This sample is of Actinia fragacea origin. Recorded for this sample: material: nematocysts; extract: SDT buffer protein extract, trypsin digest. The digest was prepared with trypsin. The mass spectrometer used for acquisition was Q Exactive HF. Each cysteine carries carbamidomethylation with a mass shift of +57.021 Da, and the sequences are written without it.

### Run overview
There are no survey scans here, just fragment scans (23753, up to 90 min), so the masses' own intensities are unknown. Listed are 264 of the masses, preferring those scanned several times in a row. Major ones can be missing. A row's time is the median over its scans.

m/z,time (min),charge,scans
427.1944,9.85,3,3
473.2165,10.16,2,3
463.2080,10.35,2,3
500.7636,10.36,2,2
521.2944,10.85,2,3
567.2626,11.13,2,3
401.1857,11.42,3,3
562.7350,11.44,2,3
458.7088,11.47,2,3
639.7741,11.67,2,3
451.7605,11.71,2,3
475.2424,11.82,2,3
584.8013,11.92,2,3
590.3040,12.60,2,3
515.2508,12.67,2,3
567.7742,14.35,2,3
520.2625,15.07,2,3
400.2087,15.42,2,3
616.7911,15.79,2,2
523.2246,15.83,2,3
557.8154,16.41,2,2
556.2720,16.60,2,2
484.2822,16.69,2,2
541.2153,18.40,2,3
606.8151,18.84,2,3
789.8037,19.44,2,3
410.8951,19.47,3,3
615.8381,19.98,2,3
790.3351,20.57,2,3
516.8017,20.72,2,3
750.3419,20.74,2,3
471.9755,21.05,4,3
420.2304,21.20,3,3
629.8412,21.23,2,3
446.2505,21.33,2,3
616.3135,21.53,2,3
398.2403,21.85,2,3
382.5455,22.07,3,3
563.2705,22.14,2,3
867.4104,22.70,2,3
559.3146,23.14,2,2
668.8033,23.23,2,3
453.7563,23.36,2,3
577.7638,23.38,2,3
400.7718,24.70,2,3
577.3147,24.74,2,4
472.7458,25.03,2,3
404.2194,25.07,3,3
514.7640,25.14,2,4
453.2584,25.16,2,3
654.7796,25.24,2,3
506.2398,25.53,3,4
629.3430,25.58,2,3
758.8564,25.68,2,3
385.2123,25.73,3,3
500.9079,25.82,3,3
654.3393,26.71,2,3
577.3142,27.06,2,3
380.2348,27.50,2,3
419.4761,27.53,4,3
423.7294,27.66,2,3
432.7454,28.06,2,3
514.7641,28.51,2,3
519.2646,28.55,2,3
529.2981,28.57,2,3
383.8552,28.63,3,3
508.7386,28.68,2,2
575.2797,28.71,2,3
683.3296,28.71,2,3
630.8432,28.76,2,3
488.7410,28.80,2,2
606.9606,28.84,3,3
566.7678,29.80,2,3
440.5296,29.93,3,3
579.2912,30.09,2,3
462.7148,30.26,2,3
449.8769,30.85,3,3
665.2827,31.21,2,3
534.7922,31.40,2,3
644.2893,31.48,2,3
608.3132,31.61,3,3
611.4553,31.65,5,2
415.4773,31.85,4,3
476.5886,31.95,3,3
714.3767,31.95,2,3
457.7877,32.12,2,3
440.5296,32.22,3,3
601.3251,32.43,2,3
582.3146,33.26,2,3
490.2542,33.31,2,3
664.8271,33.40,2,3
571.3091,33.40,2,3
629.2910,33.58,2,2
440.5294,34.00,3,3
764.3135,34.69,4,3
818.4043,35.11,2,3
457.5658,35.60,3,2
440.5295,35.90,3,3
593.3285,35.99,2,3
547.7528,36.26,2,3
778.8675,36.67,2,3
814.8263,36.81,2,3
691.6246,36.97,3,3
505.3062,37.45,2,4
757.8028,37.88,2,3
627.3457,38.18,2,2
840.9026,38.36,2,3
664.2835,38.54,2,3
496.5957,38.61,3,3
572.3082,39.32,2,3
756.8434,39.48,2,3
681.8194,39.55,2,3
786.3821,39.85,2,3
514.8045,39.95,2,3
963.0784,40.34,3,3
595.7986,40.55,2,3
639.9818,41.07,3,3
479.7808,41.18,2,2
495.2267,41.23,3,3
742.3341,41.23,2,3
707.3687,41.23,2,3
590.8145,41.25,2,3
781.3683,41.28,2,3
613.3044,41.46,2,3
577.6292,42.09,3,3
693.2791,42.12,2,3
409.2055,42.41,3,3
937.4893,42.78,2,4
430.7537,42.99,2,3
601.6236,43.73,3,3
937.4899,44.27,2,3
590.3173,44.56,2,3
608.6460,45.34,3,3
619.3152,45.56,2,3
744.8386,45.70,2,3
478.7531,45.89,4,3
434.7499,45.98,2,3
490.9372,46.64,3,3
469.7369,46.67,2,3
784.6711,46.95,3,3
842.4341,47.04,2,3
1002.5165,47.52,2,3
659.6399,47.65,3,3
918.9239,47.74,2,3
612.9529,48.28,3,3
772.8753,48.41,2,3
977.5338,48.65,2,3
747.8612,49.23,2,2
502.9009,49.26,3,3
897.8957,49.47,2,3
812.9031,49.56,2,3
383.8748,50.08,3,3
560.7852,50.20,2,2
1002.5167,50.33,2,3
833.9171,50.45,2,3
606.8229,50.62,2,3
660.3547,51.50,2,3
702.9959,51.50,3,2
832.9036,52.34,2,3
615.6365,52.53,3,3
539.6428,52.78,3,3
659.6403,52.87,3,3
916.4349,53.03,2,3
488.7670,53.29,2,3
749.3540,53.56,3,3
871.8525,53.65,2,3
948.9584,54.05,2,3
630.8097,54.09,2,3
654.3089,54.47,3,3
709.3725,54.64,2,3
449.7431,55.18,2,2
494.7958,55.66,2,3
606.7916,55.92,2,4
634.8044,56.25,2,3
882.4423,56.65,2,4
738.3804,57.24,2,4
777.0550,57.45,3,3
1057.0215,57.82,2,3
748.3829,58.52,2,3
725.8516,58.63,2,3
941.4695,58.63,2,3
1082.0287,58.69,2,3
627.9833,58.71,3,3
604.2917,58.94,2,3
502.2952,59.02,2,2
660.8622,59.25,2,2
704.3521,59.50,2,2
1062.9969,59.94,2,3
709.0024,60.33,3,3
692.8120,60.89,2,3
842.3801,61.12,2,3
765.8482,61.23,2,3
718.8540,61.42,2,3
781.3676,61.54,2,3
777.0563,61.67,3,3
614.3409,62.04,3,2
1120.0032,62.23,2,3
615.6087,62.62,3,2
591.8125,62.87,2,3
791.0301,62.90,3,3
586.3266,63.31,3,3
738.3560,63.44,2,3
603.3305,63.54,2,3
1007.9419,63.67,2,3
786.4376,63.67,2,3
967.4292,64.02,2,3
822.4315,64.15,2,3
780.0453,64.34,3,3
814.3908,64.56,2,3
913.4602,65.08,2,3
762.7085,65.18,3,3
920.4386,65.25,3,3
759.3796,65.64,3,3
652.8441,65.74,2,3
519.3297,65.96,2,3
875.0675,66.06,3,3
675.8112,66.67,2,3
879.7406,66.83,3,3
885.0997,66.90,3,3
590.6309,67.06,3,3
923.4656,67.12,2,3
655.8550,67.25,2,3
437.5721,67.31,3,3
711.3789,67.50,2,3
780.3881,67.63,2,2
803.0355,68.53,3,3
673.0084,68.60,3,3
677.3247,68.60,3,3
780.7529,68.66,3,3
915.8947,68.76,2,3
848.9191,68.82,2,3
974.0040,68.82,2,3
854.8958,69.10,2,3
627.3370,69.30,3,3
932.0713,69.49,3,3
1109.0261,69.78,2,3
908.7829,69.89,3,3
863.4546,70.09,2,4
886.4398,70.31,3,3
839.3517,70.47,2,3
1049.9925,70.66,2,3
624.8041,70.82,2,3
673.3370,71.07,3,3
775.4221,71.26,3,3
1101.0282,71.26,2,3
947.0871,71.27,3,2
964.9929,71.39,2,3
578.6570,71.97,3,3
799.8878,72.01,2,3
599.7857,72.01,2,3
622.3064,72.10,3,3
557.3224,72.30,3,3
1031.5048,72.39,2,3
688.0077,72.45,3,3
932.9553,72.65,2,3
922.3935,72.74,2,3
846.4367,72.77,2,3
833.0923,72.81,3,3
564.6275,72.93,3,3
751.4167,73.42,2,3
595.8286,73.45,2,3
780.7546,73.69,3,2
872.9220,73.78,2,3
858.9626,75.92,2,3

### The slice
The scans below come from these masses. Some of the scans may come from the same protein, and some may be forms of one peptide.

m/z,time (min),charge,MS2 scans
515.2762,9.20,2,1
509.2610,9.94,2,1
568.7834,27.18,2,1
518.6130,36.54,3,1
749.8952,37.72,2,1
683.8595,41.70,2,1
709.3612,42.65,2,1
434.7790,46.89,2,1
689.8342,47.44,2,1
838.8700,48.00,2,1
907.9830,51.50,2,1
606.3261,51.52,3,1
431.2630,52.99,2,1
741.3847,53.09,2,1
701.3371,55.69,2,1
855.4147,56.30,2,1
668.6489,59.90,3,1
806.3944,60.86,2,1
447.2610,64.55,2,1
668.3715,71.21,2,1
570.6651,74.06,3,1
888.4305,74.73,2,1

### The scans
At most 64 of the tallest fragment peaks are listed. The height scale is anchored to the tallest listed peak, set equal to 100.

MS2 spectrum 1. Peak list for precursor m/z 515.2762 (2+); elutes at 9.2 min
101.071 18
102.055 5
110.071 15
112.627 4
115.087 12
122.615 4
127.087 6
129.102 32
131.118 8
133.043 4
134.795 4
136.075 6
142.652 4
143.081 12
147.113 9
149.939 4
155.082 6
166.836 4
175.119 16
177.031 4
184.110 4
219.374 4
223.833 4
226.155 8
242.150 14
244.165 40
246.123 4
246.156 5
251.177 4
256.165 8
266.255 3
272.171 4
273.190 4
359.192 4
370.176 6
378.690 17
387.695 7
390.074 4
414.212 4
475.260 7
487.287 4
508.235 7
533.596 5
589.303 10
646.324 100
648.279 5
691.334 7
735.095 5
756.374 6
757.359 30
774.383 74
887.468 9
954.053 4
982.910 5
Peptide: AAIQGNTQAR [very high]
Protein: Protein sel-1 homolog 1-like (LOC116287554, A0A6P8H3A7, Actinia tenebrosa)
Ion assignments: 101.071 is imm(Q); 115.087 is a2; 143.081 is b2; 175.119 is y1; 242.150 is IQ internal; 246.156 is y2; 256.165 is b3; 378.690 is y7-H2O++; 387.695 is y7++; 475.260 is y4; 589.303 is y5; 646.324 is y6; 756.374 is y7-H2O; 757.359 is y7-NH3; 774.383 is y7; 887.468 is y8

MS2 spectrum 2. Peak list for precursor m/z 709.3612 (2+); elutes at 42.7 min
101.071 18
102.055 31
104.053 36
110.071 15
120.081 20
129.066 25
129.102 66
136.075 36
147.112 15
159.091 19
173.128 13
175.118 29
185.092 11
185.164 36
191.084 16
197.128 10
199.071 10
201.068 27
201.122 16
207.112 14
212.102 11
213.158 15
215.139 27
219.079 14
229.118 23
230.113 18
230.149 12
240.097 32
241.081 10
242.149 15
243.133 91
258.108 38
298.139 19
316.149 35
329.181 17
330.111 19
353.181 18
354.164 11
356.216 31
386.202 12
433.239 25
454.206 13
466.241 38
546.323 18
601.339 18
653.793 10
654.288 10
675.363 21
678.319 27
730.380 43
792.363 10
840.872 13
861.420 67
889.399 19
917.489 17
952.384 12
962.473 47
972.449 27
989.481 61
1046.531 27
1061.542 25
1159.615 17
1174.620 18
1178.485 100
Peptide: LDSLQMENAQLR [very high]
Protein: Nucleoprotein TPR-like (LOC116291516, A0A6P8HFI8, Actinia tenebrosa)
Ion assignments: 101.071 is imm(Q); 102.055 is imm(E); 104.053 is imm(M); 175.118 is y1; 201.122 is a2; 229.118 is b2; 298.139 is b3-H2O; 316.149 is b3; 329.181 is SLQ internal; 601.339 is y5; 730.380 is y6; 861.420 is y7; 972.449 is y8-NH3; 989.481 is y8

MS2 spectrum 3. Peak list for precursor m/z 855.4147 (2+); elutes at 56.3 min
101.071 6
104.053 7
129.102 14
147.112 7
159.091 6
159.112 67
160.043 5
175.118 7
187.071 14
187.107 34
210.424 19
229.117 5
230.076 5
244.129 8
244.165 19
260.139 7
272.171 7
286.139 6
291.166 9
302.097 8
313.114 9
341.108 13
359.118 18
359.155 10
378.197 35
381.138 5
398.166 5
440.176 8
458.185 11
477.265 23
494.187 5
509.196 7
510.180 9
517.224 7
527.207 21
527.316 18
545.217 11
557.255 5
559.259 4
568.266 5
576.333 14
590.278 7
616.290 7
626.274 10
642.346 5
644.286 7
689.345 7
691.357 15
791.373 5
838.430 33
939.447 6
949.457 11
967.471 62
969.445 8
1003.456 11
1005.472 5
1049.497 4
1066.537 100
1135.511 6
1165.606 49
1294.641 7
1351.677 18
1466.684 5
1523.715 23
Peptide: SVGDGEVVEFDVVSGSK [very high]
Protein: Y-box-binding protein 1-like (LOC116302651, A0A6P8IMT1, Actinia tenebrosa)
Ion assignments: 129.102 is y1-H2O; 147.112 is y1; 159.112 is a2; 187.071 is GE internal; 187.107 is b2; 229.117 is EV internal; 230.076 is GDG internal; 244.129 is b3; 286.139 is GEV internal; 291.166 is y3; 302.097 is DGE internal; 359.118 is GDGE internal; 359.155 is b4; 378.197 is y4; 398.166 is b5-H2O; 477.265 is y5; 517.224 is a6; 527.207 is b6-H2O; 545.217 is b6; 576.333 is y6; 616.290 is a7; 626.274 is b7-H2O; 644.286 is b7; 691.357 is y7; 838.430 is y8; 949.457 is y9-H2O; 967.471 is y9; 1066.537 is y10; 1165.606 is y11; 1294.641 is y12; 1351.677 is y13; 1466.684 is y14; 1523.715 is y15

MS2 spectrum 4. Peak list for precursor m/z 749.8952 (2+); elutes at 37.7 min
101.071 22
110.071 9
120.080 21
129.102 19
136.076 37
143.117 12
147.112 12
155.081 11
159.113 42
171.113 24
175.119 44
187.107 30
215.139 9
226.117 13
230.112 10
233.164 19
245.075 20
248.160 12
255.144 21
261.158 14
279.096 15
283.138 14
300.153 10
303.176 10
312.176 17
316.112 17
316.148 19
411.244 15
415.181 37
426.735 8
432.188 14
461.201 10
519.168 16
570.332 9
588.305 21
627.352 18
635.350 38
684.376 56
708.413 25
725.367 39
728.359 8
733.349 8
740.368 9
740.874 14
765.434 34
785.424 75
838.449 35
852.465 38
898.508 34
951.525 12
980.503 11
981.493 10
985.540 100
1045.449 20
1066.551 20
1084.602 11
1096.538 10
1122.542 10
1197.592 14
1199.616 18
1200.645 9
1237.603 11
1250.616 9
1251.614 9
Peptide: VAEDVSLTGGPAVQR [very high]
Protein: Protein sel-1 homolog 1-like (LOC116287554, A0A6P8H3A7, Actinia tenebrosa)
Ion assignments: 101.071 is imm(Q); 143.117 is a2; 171.113 is b2; 175.119 is y1; 226.117 is GPA internal; 283.138 is GGPA internal; 300.153 is b3; 303.176 is y2; 316.112 is AED internal; 415.181 is b4; 570.332 is y5; 627.352 is y6; 684.376 is y7; 785.424 is y8; 898.508 is y9; 985.540 is y10; 1084.602 is y11

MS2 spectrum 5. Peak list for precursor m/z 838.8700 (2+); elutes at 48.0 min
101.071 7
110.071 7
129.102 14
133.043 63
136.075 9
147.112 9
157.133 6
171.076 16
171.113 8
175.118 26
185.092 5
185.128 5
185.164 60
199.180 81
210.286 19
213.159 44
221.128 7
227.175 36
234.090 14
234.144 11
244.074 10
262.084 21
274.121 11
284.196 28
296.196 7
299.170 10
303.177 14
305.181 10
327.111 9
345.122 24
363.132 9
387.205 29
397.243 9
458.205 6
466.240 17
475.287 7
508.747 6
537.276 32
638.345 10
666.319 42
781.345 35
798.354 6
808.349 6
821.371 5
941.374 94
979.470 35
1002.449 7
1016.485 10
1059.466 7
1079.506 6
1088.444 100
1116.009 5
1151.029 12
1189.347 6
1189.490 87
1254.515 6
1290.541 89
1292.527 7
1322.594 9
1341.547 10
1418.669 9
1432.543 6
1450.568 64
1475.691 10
Peptide: LLCTTFCDEAYQR [high]
Protein: Very long-chain specific acyl-CoA dehydrogenase, mitochondrial (LOC116295518, A0A6P8HV19, Actinia tenebrosa)
Ion assignments: 101.071 is imm(Q); 133.043 is imm(C(cam)); 136.075 is imm(Y); 175.118 is y1; 199.180 is a2; 227.175 is b2; 234.090 is CT-CO internal; 244.074 is CT-H2O internal; 262.084 is CT internal; 274.121 is LC internal; 303.177 is y2; 345.122 is CTT-H2O internal; 363.132 is CTT internal; 387.205 is b3; 466.240 is y3; 537.276 is y4; 666.319 is y5; 781.345 is y6; 941.374 is y7; 1088.444 is y8; 1189.490 is y9; 1290.541 is y10; 1450.568 is y11

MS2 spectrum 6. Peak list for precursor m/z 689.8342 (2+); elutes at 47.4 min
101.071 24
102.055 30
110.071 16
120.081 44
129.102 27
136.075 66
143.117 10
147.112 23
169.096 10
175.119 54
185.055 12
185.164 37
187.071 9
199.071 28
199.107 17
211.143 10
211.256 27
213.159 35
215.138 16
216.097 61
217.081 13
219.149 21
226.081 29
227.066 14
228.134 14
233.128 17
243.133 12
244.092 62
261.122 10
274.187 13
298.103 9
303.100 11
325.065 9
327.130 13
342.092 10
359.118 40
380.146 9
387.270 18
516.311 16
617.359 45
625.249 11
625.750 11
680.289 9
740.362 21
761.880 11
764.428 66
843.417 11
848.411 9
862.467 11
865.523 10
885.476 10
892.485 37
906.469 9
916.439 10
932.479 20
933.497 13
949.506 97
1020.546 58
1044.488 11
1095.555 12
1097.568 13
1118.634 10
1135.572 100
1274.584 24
Peptide: NEDAGQFTELVR [very high]
Protein: 2-hydroxyacyl-CoA lyase 2 (LOC116287539, A0A6P8H390, Actinia tenebrosa)
Ion assignments: 101.071 is imm(Q); 102.055 is imm(E); 120.081 is imm(F); 175.119 is y1; 185.164 is LV-CO internal; 187.071 is DA internal; 213.159 is LV internal; 215.138 is EL-CO internal; 216.097 is a2; 226.081 is b2-H2O; 227.066 is b2-NH3; 243.133 is EL internal; 244.092 is b2; 274.187 is y2; 342.092 is b3-NH3; 359.118 is b3; 387.270 is y3; 516.311 is y4; 617.359 is y5; 764.428 is y6; 892.485 is y7; 932.479 is y8-NH3; 949.506 is y8; 1020.546 is y9; 1135.572 is y10

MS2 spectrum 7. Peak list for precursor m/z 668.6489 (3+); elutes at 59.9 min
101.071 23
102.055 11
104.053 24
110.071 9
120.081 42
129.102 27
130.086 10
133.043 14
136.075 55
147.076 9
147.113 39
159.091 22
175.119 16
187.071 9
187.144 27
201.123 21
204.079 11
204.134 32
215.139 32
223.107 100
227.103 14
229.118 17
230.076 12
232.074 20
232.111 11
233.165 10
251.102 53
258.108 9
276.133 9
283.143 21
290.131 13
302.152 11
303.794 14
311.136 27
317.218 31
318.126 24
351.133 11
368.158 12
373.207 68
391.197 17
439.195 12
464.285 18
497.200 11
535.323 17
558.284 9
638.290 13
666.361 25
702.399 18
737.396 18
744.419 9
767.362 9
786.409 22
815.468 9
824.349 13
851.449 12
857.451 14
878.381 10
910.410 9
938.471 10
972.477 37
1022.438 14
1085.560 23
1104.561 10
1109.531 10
Peptide: YFQQAADAGNSNAMAFLGK [very high]
Protein: Protein sel-1 homolog 1-like (LOC116287554, A0A6P8H3A7, Actinia tenebrosa)
Ion assignments: 101.071 is imm(Q); 104.053 is imm(M); 120.081 is imm(F); 129.102 is y1-H2O; 130.086 is y1-NH3; 136.075 is imm(Y); 147.113 is y1; 204.134 is y2; 258.108 is AAD internal; 283.143 is a2; 311.136 is b2; 317.218 is y3; 439.195 is b3; 464.285 is y4; 535.323 is y5; 638.290 is b5; 666.361 is y6; 737.396 is y7; 824.349 is b7; 851.449 is y8; 938.471 is y9; 1109.531 is y11

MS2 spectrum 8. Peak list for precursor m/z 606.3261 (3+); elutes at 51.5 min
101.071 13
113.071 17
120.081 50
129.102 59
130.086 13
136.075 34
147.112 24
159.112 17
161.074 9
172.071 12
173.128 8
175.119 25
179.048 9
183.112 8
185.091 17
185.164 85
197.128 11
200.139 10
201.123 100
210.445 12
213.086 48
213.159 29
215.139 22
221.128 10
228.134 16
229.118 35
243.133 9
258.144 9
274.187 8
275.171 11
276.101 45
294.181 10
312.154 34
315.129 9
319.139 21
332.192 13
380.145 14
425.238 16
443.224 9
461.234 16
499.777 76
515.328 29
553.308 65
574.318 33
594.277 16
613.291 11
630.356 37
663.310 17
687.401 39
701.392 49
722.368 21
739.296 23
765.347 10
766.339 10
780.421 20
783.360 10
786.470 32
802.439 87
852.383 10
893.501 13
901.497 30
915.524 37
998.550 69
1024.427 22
Peptide: INDAQASTVITADQIVR as its M+2 isotope [very high]
Protein: Acetyl-coenzyme A synthetase (LOC116287700, A0A6P8H1G6, Actinia tenebrosa)
Ion assignments: 101.071 is imm(Q); 175.119 is y1; 200.139 is a2; 228.134 is b2; 274.187 is y2; 515.328 is y4; 613.291 is b6; 630.356 is y5; 701.392 is y6; 783.360 is b8-H2O; 802.439 is y7; 915.524 is y8

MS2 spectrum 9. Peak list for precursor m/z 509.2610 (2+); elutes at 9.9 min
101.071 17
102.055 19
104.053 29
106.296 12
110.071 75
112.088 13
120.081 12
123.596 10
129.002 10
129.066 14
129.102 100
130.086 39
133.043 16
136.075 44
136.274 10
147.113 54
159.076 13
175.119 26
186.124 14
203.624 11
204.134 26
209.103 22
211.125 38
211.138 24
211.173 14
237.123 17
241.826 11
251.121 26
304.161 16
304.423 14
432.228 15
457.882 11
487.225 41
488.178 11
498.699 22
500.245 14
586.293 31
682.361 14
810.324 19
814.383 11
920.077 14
Peptide: RTGGDVPMGK [high]
Protein: Acetyl-coenzyme A synthetase (LOC116287700, A0A6P8H1G6, Actinia tenebrosa)
Ion assignments: 104.053 is imm(M); 112.088 is imm(R-NH3); 129.102 is y1-H2O; 130.086 is y1-NH3; 147.113 is y1; 186.124 is y2-H2O; 204.134 is y2; 432.228 is y4; 487.225 is b5; 586.293 is b6; 814.383 is b8

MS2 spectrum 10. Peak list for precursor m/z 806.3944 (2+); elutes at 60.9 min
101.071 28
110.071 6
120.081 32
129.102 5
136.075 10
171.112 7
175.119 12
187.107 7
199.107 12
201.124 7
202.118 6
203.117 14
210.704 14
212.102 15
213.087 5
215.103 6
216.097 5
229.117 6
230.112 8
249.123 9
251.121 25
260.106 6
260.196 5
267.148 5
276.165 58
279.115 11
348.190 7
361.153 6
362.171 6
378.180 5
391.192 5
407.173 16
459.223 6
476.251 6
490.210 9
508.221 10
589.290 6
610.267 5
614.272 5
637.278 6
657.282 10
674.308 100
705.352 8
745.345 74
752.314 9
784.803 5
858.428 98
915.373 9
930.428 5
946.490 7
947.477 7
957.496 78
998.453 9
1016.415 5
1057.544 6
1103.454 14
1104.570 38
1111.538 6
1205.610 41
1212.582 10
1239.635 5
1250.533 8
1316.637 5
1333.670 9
Peptide: FMQTFVLAPGEDTR [very high]
Protein: Ras GTPase-activating protein-binding protein 1-like (LOC116297612, A0A6P8I1S4, Actinia tenebrosa)
Ion assignments: 101.071 is imm(Q); 120.081 is imm(F); 175.119 is y1; 202.118 is QT-CO internal; 212.102 is QT-H2O internal; 230.112 is QT internal; 249.123 is TF internal; 251.121 is a2; 260.106 is MQ internal; 276.165 is y2; 279.115 is b2; 348.190 is TFV internal; 361.153 is MQT internal; 391.192 is y3; 407.173 is b3; 476.251 is QTFV internal; 490.210 is b4-H2O; 508.221 is b4; 637.278 is b5-H2O; 657.282 is y6-NH3; 674.308 is y6; 745.345 is y7; 858.428 is y8; 957.496 is y9; 1104.570 is y10; 1205.610 is y11; 1316.637 is y12-NH3; 1333.670 is y12

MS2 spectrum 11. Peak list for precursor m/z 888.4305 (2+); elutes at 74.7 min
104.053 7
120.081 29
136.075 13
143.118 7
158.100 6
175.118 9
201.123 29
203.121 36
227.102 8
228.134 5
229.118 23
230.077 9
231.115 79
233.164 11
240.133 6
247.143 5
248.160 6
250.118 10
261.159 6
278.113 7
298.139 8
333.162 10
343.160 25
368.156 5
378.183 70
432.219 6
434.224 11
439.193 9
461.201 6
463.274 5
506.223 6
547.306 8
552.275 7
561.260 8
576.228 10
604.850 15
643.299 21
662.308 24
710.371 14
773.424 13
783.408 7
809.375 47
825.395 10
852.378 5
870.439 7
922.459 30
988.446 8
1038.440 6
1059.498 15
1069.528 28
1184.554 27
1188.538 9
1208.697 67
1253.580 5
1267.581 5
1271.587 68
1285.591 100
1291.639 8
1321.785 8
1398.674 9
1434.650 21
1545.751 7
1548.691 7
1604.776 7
Peptide: MVFLPEAYDYLGETK [very high]
Protein: Deaminated glutathione amidase-like (LOC116294872, A0A6P8I0L1, Actinia tenebrosa)
Ion assignments: 104.053 is imm(M); 120.081 is imm(F); 136.075 is imm(Y); 203.121 is a2; 227.102 is PE internal; 231.115 is b2; 233.164 is FL-CO internal; 247.143 is VF internal; 248.160 is y2; 261.159 is FL internal; 298.139 is PEA internal; 378.183 is b3; 434.224 is y4; 461.201 is PEAY internal; 547.306 is y5; 576.228 is PEAYD internal; 643.299 is y11++; 710.371 is y6; 825.395 is y7; 1059.498 is y9; 1188.538 is y10; 1267.581 is y11-H2O; 1285.591 is y11; 1398.674 is y12; 1545.751 is y13
Further peaks fit a co-eluting peptide: DLNYSDFLFTEQER, 2+, precursor 888.91. Ions: 175.118 is y1; 229.118 is b2; 343.160 is b3; 432.219 is y3; 506.223 is b4; 561.260 is y4; 662.308 is y5; 809.375 is y6; 922.459 is y7; 1069.528 is y8; 1184.554 is y9; 1271.587 is y10; 1434.650 is y11; 1548.691 is y12

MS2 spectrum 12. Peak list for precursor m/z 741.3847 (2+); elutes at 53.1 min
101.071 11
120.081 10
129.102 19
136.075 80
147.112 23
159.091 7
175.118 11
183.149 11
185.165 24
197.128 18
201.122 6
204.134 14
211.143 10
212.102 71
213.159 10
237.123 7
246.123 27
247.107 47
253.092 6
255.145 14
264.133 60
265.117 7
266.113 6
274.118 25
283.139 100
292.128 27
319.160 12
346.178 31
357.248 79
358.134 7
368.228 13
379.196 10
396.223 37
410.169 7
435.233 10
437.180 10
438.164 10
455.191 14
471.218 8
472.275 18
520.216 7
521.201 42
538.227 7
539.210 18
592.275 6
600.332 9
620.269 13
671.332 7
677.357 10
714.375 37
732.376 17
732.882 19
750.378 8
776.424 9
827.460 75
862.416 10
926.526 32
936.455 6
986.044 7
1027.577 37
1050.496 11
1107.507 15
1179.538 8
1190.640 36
Peptide: QYYTVLNQDPLK [very high]
Protein: Ras GTPase-activating protein-binding protein 1-like (LOC116297612, A0A6P8I1S4, Actinia tenebrosa)
Ion assignments: 101.071 is a1; 129.102 is y1-H2O; 136.075 is imm(Y); 147.112 is y1; 183.149 is PL-CO internal; 185.165 is VL-CO internal; 201.122 is TV internal; 211.143 is PL internal; 213.159 is VL internal; 237.123 is YT-CO internal; 247.107 is YT-H2O internal; 264.133 is a2; 265.117 is YT internal; 274.118 is b2-H2O; 292.128 is b2; 357.248 is y3; 358.134 is NQD internal; 437.180 is b3-H2O; 438.164 is b3-NH3; 455.191 is b3; 471.218 is LNQD internal; 472.275 is y4; 538.227 is b4-H2O; 539.210 is b4-NH3; 600.332 is y5; 677.357 is y11++; 714.375 is y6; 732.376 is precursor-H2O++; 732.882 is precursor-H2O++ isotope; 750.378 is b6-H2O; 827.460 is y7; 926.526 is y8; 1027.577 is y9; 1107.507 is b9-H2O; 1190.640 is y10

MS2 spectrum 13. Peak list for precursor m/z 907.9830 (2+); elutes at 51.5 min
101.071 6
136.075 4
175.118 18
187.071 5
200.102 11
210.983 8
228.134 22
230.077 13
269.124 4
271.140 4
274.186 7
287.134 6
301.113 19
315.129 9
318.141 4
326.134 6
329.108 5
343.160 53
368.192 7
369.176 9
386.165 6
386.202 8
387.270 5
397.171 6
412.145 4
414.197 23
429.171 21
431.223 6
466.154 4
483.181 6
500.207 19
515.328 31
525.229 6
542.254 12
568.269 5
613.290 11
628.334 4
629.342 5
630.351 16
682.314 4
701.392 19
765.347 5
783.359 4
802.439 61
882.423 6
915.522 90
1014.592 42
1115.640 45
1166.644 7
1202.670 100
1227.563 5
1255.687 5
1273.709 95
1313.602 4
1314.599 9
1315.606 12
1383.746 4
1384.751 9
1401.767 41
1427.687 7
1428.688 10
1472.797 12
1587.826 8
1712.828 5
Peptide: INDAQASTVITADQIVR [very high]
Protein: Acetyl-coenzyme A synthetase (LOC116287700, A0A6P8H1G6, Actinia tenebrosa)
Ion assignments: 101.071 is imm(Q); 175.118 is y1; 187.071 is DA internal; 200.102 is AQ internal; 228.134 is b2; 230.077 is ND internal; 269.124 is QAS-H2O internal; 271.140 is AQA internal; 274.186 is y2; 287.134 is QAS internal; 301.113 is NDA internal; 315.129 is DAQ internal; 326.134 is b3-NH3; 343.160 is b3; 386.165 is DAQA internal; 386.202 is a4; 387.270 is y3; 397.171 is b4-NH3; 414.197 is b4; 429.171 is NDAQ internal; 515.328 is y4; 525.229 is b5-NH3; 542.254 is b5; 613.290 is b6; 630.351 is y5; 682.314 is b7-H2O; 701.392 is y6; 783.359 is b8-H2O; 802.439 is y7; 882.423 is b9-H2O; 915.522 is y8; 1014.592 is y9; 1115.640 is y10; 1202.670 is y11; 1255.687 is y12-H2O; 1273.709 is y12; 1383.746 is y13-H2O; 1384.751 is y13-NH3; 1401.767 is y13; 1428.688 is b14; 1472.797 is y14; 1587.826 is y15

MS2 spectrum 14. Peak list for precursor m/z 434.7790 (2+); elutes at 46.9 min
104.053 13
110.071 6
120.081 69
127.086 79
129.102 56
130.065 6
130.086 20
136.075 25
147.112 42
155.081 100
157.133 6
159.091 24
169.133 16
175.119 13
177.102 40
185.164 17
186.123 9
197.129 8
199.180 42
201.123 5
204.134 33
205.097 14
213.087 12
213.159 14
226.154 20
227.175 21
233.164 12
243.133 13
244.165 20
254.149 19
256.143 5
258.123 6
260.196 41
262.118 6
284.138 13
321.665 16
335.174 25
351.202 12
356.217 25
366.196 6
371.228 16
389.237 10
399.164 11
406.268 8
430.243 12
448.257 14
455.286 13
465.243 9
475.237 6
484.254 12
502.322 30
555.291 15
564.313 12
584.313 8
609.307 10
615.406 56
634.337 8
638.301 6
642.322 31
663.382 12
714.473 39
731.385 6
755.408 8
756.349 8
Peptide: GPVLLEIK [very high]
Protein: 2-hydroxyacyl-CoA lyase 2 (LOC116287539, A0A6P8H390, Actinia tenebrosa)
Ion assignments: 127.086 is a2; 129.102 is y1-H2O; 130.086 is y1-NH3; 147.112 is y1; 155.081 is b2; 226.154 is a3; 254.149 is b3; 260.196 is y2; 356.217 is LLE internal; 371.228 is y3-H2O; 389.237 is y3; 406.268 is y7++; 455.286 is VLLE internal; 502.322 is y4; 615.406 is y5; 714.473 is y6

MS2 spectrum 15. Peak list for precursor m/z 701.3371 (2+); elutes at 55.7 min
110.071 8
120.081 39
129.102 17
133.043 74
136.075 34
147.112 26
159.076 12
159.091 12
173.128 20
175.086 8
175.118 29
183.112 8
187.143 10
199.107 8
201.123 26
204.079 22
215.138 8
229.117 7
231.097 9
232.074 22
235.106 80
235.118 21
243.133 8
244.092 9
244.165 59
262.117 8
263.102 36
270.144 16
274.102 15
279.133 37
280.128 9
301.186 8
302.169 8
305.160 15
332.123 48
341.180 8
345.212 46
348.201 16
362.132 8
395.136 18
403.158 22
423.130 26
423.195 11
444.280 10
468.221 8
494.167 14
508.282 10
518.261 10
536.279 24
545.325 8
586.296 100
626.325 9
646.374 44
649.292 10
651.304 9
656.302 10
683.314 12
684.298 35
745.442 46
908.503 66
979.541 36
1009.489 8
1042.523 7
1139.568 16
Peptide: DFCAYVTTVTPK [very high]
Protein: 2-hydroxyacyl-CoA lyase 2 (LOC116287539, A0A6P8H390, Actinia tenebrosa)
Ion assignments: 120.081 is imm(F); 129.102 is y1-H2O; 133.043 is imm(C(cam)); 136.075 is imm(Y); 147.112 is y1; 173.128 is VT-CO internal; 183.112 is VT-H2O internal; 199.107 is TP internal; 201.123 is VT internal; 204.079 is CA-CO internal; 232.074 is CA internal; 235.106 is a2; 244.165 is y2; 263.102 is b2; 302.169 is VTT internal; 345.212 is y3; 395.136 is a3; 423.130 is b3; 444.280 is y4; 494.167 is b4; 545.325 is y5; 646.374 is y6; 745.442 is y7; 908.503 is y8; 979.541 is y9; 1139.568 is y10

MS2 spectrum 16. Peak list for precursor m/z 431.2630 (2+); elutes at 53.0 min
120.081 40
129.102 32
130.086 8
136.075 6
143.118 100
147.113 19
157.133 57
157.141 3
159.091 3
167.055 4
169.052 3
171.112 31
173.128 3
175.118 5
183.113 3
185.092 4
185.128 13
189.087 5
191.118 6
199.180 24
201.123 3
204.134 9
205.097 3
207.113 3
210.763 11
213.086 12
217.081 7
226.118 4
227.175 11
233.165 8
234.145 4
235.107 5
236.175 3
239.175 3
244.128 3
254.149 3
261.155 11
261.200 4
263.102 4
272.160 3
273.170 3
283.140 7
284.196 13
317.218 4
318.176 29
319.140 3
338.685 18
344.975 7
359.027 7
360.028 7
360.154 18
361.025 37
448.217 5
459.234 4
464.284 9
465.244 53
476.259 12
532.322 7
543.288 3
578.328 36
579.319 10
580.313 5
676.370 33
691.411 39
Peptide: GILLFGNK [very high]
Protein: Very long-chain specific acyl-CoA dehydrogenase, mitochondrial (LOC116295518, A0A6P8HV19, Actinia tenebrosa)
Ion assignments: 120.081 is imm(F); 129.102 is y1-H2O; 130.086 is y1-NH3; 143.118 is a2; 147.113 is y1; 171.112 is b2; 199.180 is IL-CO internal; 205.097 is FG internal; 227.175 is IL internal; 244.128 is y2-NH3; 261.155 is y2; 284.196 is b3; 318.176 is y3; 319.140 is FGN internal; 448.217 is y4-NH3; 465.244 is y4; 578.328 is y5; 691.411 is y6

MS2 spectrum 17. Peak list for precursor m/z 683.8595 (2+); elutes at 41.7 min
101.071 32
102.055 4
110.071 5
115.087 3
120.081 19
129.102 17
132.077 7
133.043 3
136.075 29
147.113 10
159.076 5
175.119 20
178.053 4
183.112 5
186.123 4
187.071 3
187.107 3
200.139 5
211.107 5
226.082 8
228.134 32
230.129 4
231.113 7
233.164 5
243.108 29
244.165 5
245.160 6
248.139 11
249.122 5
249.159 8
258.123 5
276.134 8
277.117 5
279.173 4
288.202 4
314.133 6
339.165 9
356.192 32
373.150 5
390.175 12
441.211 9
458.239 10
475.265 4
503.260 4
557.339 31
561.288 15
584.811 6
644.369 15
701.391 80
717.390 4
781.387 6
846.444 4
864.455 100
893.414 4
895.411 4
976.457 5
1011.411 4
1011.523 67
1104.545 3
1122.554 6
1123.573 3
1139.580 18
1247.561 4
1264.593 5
Peptide: INQFYGSPTAIR [very high]
Protein: Acetyl-coenzyme A synthetase (LOC116287700, A0A6P8H1G6, Actinia tenebrosa)
Ion assignments: 101.071 is imm(Q); 120.081 is imm(F); 136.075 is imm(Y); 175.119 is y1; 200.139 is a2; 211.107 is b2-NH3; 228.134 is b2; 243.108 is NQ internal; 248.139 is QF-CO internal; 276.134 is QF internal; 288.202 is y2; 339.165 is b3-NH3; 356.192 is b3; 390.175 is NQF internal; 475.265 is a4; 503.260 is b4; 557.339 is y5; 561.288 is y10-H2O++; 644.369 is y6; 701.391 is y7; 846.444 is y8-H2O; 864.455 is y8; 1011.523 is y9; 1122.554 is y10-NH3; 1139.580 is y10

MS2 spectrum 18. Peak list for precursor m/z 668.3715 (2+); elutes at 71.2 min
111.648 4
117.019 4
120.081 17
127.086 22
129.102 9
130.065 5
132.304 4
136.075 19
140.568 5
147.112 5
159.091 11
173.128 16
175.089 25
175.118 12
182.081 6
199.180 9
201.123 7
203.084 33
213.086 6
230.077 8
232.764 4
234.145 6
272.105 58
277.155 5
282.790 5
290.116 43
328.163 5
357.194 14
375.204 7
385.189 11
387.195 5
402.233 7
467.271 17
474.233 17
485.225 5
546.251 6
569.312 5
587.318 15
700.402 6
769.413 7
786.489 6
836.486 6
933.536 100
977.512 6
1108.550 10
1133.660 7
Peptide: AMSIPTFQLLSK [very high]
Protein: Transportin-3 (LOC116301047, A0A6P8IGQ5, Actinia tenebrosa)
Ion assignments: 120.081 is imm(F); 129.102 is y1-H2O; 147.112 is y1; 173.128 is SI-CO internal; 175.089 is a2; 201.123 is SI internal; 203.084 is b2; 234.145 is y2; 272.105 is b3-H2O; 290.116 is b3; 385.189 is b4-H2O; 467.271 is y8++; 474.233 is PTFQ internal; 587.318 is PTFQL internal; 700.402 is PTFQLL internal; 836.486 is y7; 933.536 is y8; 1133.660 is y10

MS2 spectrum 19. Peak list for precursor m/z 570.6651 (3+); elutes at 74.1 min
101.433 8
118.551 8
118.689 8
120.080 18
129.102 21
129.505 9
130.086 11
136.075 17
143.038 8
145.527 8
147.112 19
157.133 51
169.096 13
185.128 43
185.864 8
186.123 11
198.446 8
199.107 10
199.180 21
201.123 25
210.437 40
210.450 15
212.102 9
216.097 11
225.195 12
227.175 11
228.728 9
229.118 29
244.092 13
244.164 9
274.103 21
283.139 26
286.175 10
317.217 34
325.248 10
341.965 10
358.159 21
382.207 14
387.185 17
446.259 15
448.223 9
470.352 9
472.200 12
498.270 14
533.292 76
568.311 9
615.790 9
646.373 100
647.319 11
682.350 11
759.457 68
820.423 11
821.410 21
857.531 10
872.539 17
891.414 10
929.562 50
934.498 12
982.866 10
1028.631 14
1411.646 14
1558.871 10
Peptide: ALTNPANVGLLLSEGIK [very high]
Protein: Very long-chain specific acyl-CoA dehydrogenase, mitochondrial (LOC116295518, A0A6P8HV19, Actinia tenebrosa)
Ion assignments: 129.102 is y1-H2O; 130.086 is y1-NH3; 147.112 is y1; 157.133 is a2; 169.096 is PA internal; 185.128 is b2; 199.180 is LL-CO internal; 201.123 is LS internal; 212.102 is NP internal; 216.097 is TN internal; 227.175 is LL internal; 274.103 is SEG internal; 283.139 is NPA internal; 286.175 is b3; 317.217 is y3; 382.207 is b4-H2O; 387.185 is LSEG internal; 446.259 is y4; 533.292 is y5; 568.311 is b6; 646.373 is y6; 682.350 is b7; 759.457 is y7; 820.423 is b9-H2O; 821.410 is b9-NH3; 872.539 is y8; 929.562 is y9; 934.498 is b10-NH3; 1028.631 is y10

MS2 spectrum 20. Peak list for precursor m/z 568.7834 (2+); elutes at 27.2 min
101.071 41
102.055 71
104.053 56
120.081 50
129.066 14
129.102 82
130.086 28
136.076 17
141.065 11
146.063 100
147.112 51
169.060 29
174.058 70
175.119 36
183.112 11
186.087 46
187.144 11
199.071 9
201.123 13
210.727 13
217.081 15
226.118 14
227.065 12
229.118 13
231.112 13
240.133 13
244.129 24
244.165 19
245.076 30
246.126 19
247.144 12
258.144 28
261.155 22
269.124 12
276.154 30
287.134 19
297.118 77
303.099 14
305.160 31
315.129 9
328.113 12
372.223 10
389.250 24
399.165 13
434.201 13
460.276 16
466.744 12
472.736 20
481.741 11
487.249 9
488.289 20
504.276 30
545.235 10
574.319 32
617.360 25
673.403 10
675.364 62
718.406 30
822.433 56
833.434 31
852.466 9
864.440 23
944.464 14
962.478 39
Peptide: EGQFTNAIEK [very high]
Protein: Tumor protein p63-regulated gene 1-like protein isoform X1 (LOC116298775, A0A6P8I792, Actinia tenebrosa)
Ion assignments: 101.071 is imm(Q); 102.055 is a1; 120.081 is imm(F); 129.102 is y1-H2O; 130.086 is y1-NH3; 147.112 is y1; 169.060 is b2-H2O; 258.144 is y2-H2O; 276.154 is y2; 287.134 is a3; 297.118 is b3-H2O; 315.129 is b3; 434.201 is GQFT internal; 460.276 is y4; 466.744 is y8-H2O++; 545.235 is b5-H2O; 574.319 is y5; 675.364 is y6; 822.433 is y7

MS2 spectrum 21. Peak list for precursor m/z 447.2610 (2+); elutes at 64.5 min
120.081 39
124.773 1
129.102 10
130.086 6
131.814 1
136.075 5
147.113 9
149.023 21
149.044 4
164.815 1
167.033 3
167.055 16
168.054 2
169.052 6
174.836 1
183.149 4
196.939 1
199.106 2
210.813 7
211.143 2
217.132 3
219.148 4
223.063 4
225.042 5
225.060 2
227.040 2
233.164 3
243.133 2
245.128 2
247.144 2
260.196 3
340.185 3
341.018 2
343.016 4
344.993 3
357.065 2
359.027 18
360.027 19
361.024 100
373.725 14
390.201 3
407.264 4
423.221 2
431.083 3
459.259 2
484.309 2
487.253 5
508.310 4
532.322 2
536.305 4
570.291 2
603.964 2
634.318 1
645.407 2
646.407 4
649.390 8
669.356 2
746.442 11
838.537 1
Peptide: FPLEFLK [very high]
Protein: Transportin-3 (LOC116301047, A0A6P8IGQ5, Actinia tenebrosa)
Ion assignments: 120.081 is imm(F); 129.102 is y1-H2O; 130.086 is y1-NH3; 147.113 is y1; 217.132 is a2; 245.128 is b2; 260.196 is y2; 340.185 is PLE internal; 373.725 is y6++; 390.201 is LEF internal; 407.264 is y3; 459.259 is a4; 487.253 is b4; 536.305 is y4; 634.318 is b5; 649.390 is y5; 746.442 is y6

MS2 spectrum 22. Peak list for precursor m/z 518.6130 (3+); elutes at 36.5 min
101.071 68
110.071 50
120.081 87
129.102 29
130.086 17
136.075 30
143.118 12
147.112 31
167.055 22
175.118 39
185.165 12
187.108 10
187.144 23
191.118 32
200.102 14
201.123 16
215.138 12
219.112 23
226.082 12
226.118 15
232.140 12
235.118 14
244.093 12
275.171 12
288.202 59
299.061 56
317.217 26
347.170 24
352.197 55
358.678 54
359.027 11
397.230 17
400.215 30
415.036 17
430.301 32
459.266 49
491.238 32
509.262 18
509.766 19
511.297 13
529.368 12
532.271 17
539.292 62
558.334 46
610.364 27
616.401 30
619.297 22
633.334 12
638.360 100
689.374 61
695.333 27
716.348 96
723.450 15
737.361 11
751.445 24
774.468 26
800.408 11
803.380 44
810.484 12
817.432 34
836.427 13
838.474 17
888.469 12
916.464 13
Peptide: DRAPVVLSPQCVGR [very high]
Protein: Ras GTPase-activating protein-binding protein 1-like (LOC116297612, A0A6P8I1S4, Actinia tenebrosa)
Ion assignments: 101.071 is imm(Q); 175.118 is y1; 232.140 is y2; 358.678 is y6++; 459.266 is b9-H2O++; 491.238 is y4; 511.297 is a5; 539.292 is b5; 610.364 is a6; 619.297 is y5; 633.334 is y12-NH3++; 638.360 is b6; 716.348 is y6; 723.450 is a7; 751.445 is b7; 803.380 is y7; 810.484 is a8; 838.474 is b8; 916.464 is y8
Further peaks fit a co-eluting peptide: TLHPTTQGTSVLGIK, 3+, precursor 518.30. Ions: 147.112 is y1; 215.138 is b2; 317.217 is y3; 352.197 is b3; 430.301 is y4; 529.368 is y5; 616.401 is y6; 774.468 is y8; 836.427 is b8

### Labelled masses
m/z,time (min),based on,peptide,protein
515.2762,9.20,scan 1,AAIQGNTQAR,Protein sel-1 homolog 1-like (A0A6P8H3A7)
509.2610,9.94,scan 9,RTGGDVPMGK,Acetyl-coenzyme A synthetase (A0A6P8H1G6)
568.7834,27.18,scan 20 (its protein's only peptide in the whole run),EGQFTNAIEK,Tumor protein p63-regulated gene 1-like protein isoform X1 (A0A6P8I792) (rests on one peptide)
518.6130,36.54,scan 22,DRAPVVLSPQCVGR,Ras GTPase-activating protein-binding protein 1-like (A0A6P8I1S4)
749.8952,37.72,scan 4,VAEDVSLTGGPAVQR,Protein sel-1 homolog 1-like (A0A6P8H3A7)
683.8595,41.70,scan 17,INQFYGSPTAIR,Acetyl-coenzyme A synthetase (A0A6P8H1G6)
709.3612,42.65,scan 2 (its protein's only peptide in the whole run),LDSLQMENAQLR,Nucleoprotein TPR-like (A0A6P8HFI8) (rests on one peptide)
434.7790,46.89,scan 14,GPVLLEIK,2-hydroxyacyl-CoA lyase 2 (A0A6P8H390)
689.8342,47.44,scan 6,NEDAGQFTELVR,2-hydroxyacyl-CoA lyase 2 (A0A6P8H390)
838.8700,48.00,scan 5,LLCTTFCDEAYQR,"Very long-chain specific acyl-CoA dehydrogenase, mitochondrial (A0A6P8HV19)"
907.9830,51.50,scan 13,INDAQASTVITADQIVR,Acetyl-coenzyme A synthetase (A0A6P8H1G6)
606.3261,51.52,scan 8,INDAQASTVITADQIVR as its M+2 isotope,Acetyl-coenzyme A synthetase (A0A6P8H1G6)
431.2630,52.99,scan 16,GILLFGNK,"Very long-chain specific acyl-CoA dehydrogenase, mitochondrial (A0A6P8HV19)"
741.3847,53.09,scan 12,QYYTVLNQDPLK,Ras GTPase-activating protein-binding protein 1-like (A0A6P8I1S4)
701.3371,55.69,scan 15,DFCAYVTTVTPK,2-hydroxyacyl-CoA lyase 2 (A0A6P8H390)
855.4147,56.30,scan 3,SVGDGEVVEFDVVSGSK,Y-box-binding protein 1-like (A0A6P8IMT1)
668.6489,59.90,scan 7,YFQQAADAGNSNAMAFLGK,Protein sel-1 homolog 1-like (A0A6P8H3A7)
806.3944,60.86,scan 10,FMQTFVLAPGEDTR,Ras GTPase-activating protein-binding protein 1-like (A0A6P8I1S4)
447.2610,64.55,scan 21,FPLEFLK,Transportin-3 (A0A6P8IGQ5)
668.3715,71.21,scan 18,AMSIPTFQLLSK,Transportin-3 (A0A6P8IGQ5)
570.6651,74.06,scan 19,ALTNPANVGLLLSEGIK,"Very long-chain specific acyl-CoA dehydrogenase, mitochondrial (A0A6P8HV19)"
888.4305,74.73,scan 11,MVFLPEAYDYLGETK,Deaminated glutathione amidase-like (A0A6P8I0L1)

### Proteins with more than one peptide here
- Scans 1, 4 and 7: 3 peptides of Protein sel-1 homolog 1-like (LOC116287554, A0A6P8H3A7, Actinia tenebrosa). These scans cover residues 633-647, 707-725 and 928-937 of its 1069 residues.
- Scans 5, 16 and 19: 3 peptides of Very long-chain specific acyl-CoA dehydrogenase, mitochondrial (LOC116295518, A0A6P8HV19, Actinia tenebrosa). These scans cover residues 170-177, 472-488 and 582-594 of its 635 residues.
- Scans 6, 14 and 15: 3 peptides of 2-hydroxyacyl-CoA lyase 2 (LOC116287539, A0A6P8H390, Actinia tenebrosa). These scans cover residues 60-71, 101-112 and 412-419 of its 450 residues.
- Scans 8, 9, 13 and 17: 3 peptides of Acetyl-coenzyme A synthetase (LOC116287700, A0A6P8H1G6, Actinia tenebrosa). These scans cover residues 193-209, 238-247 and 366-377 of its 677 residues.
- Scans 10, 12 and 22: 3 peptides of Ras GTPase-activating protein-binding protein 1-like (LOC116297612, A0A6P8I1S4, Actinia tenebrosa). These scans cover residues 9-22, 27-38 and 116-129 of its 502 residues.
- Scans 18 and 21: 2 peptides of Transportin-3 (LOC116301047, A0A6P8IGQ5, Actinia tenebrosa). These scans cover residues 726-737 and 762-768 of its 921 residues.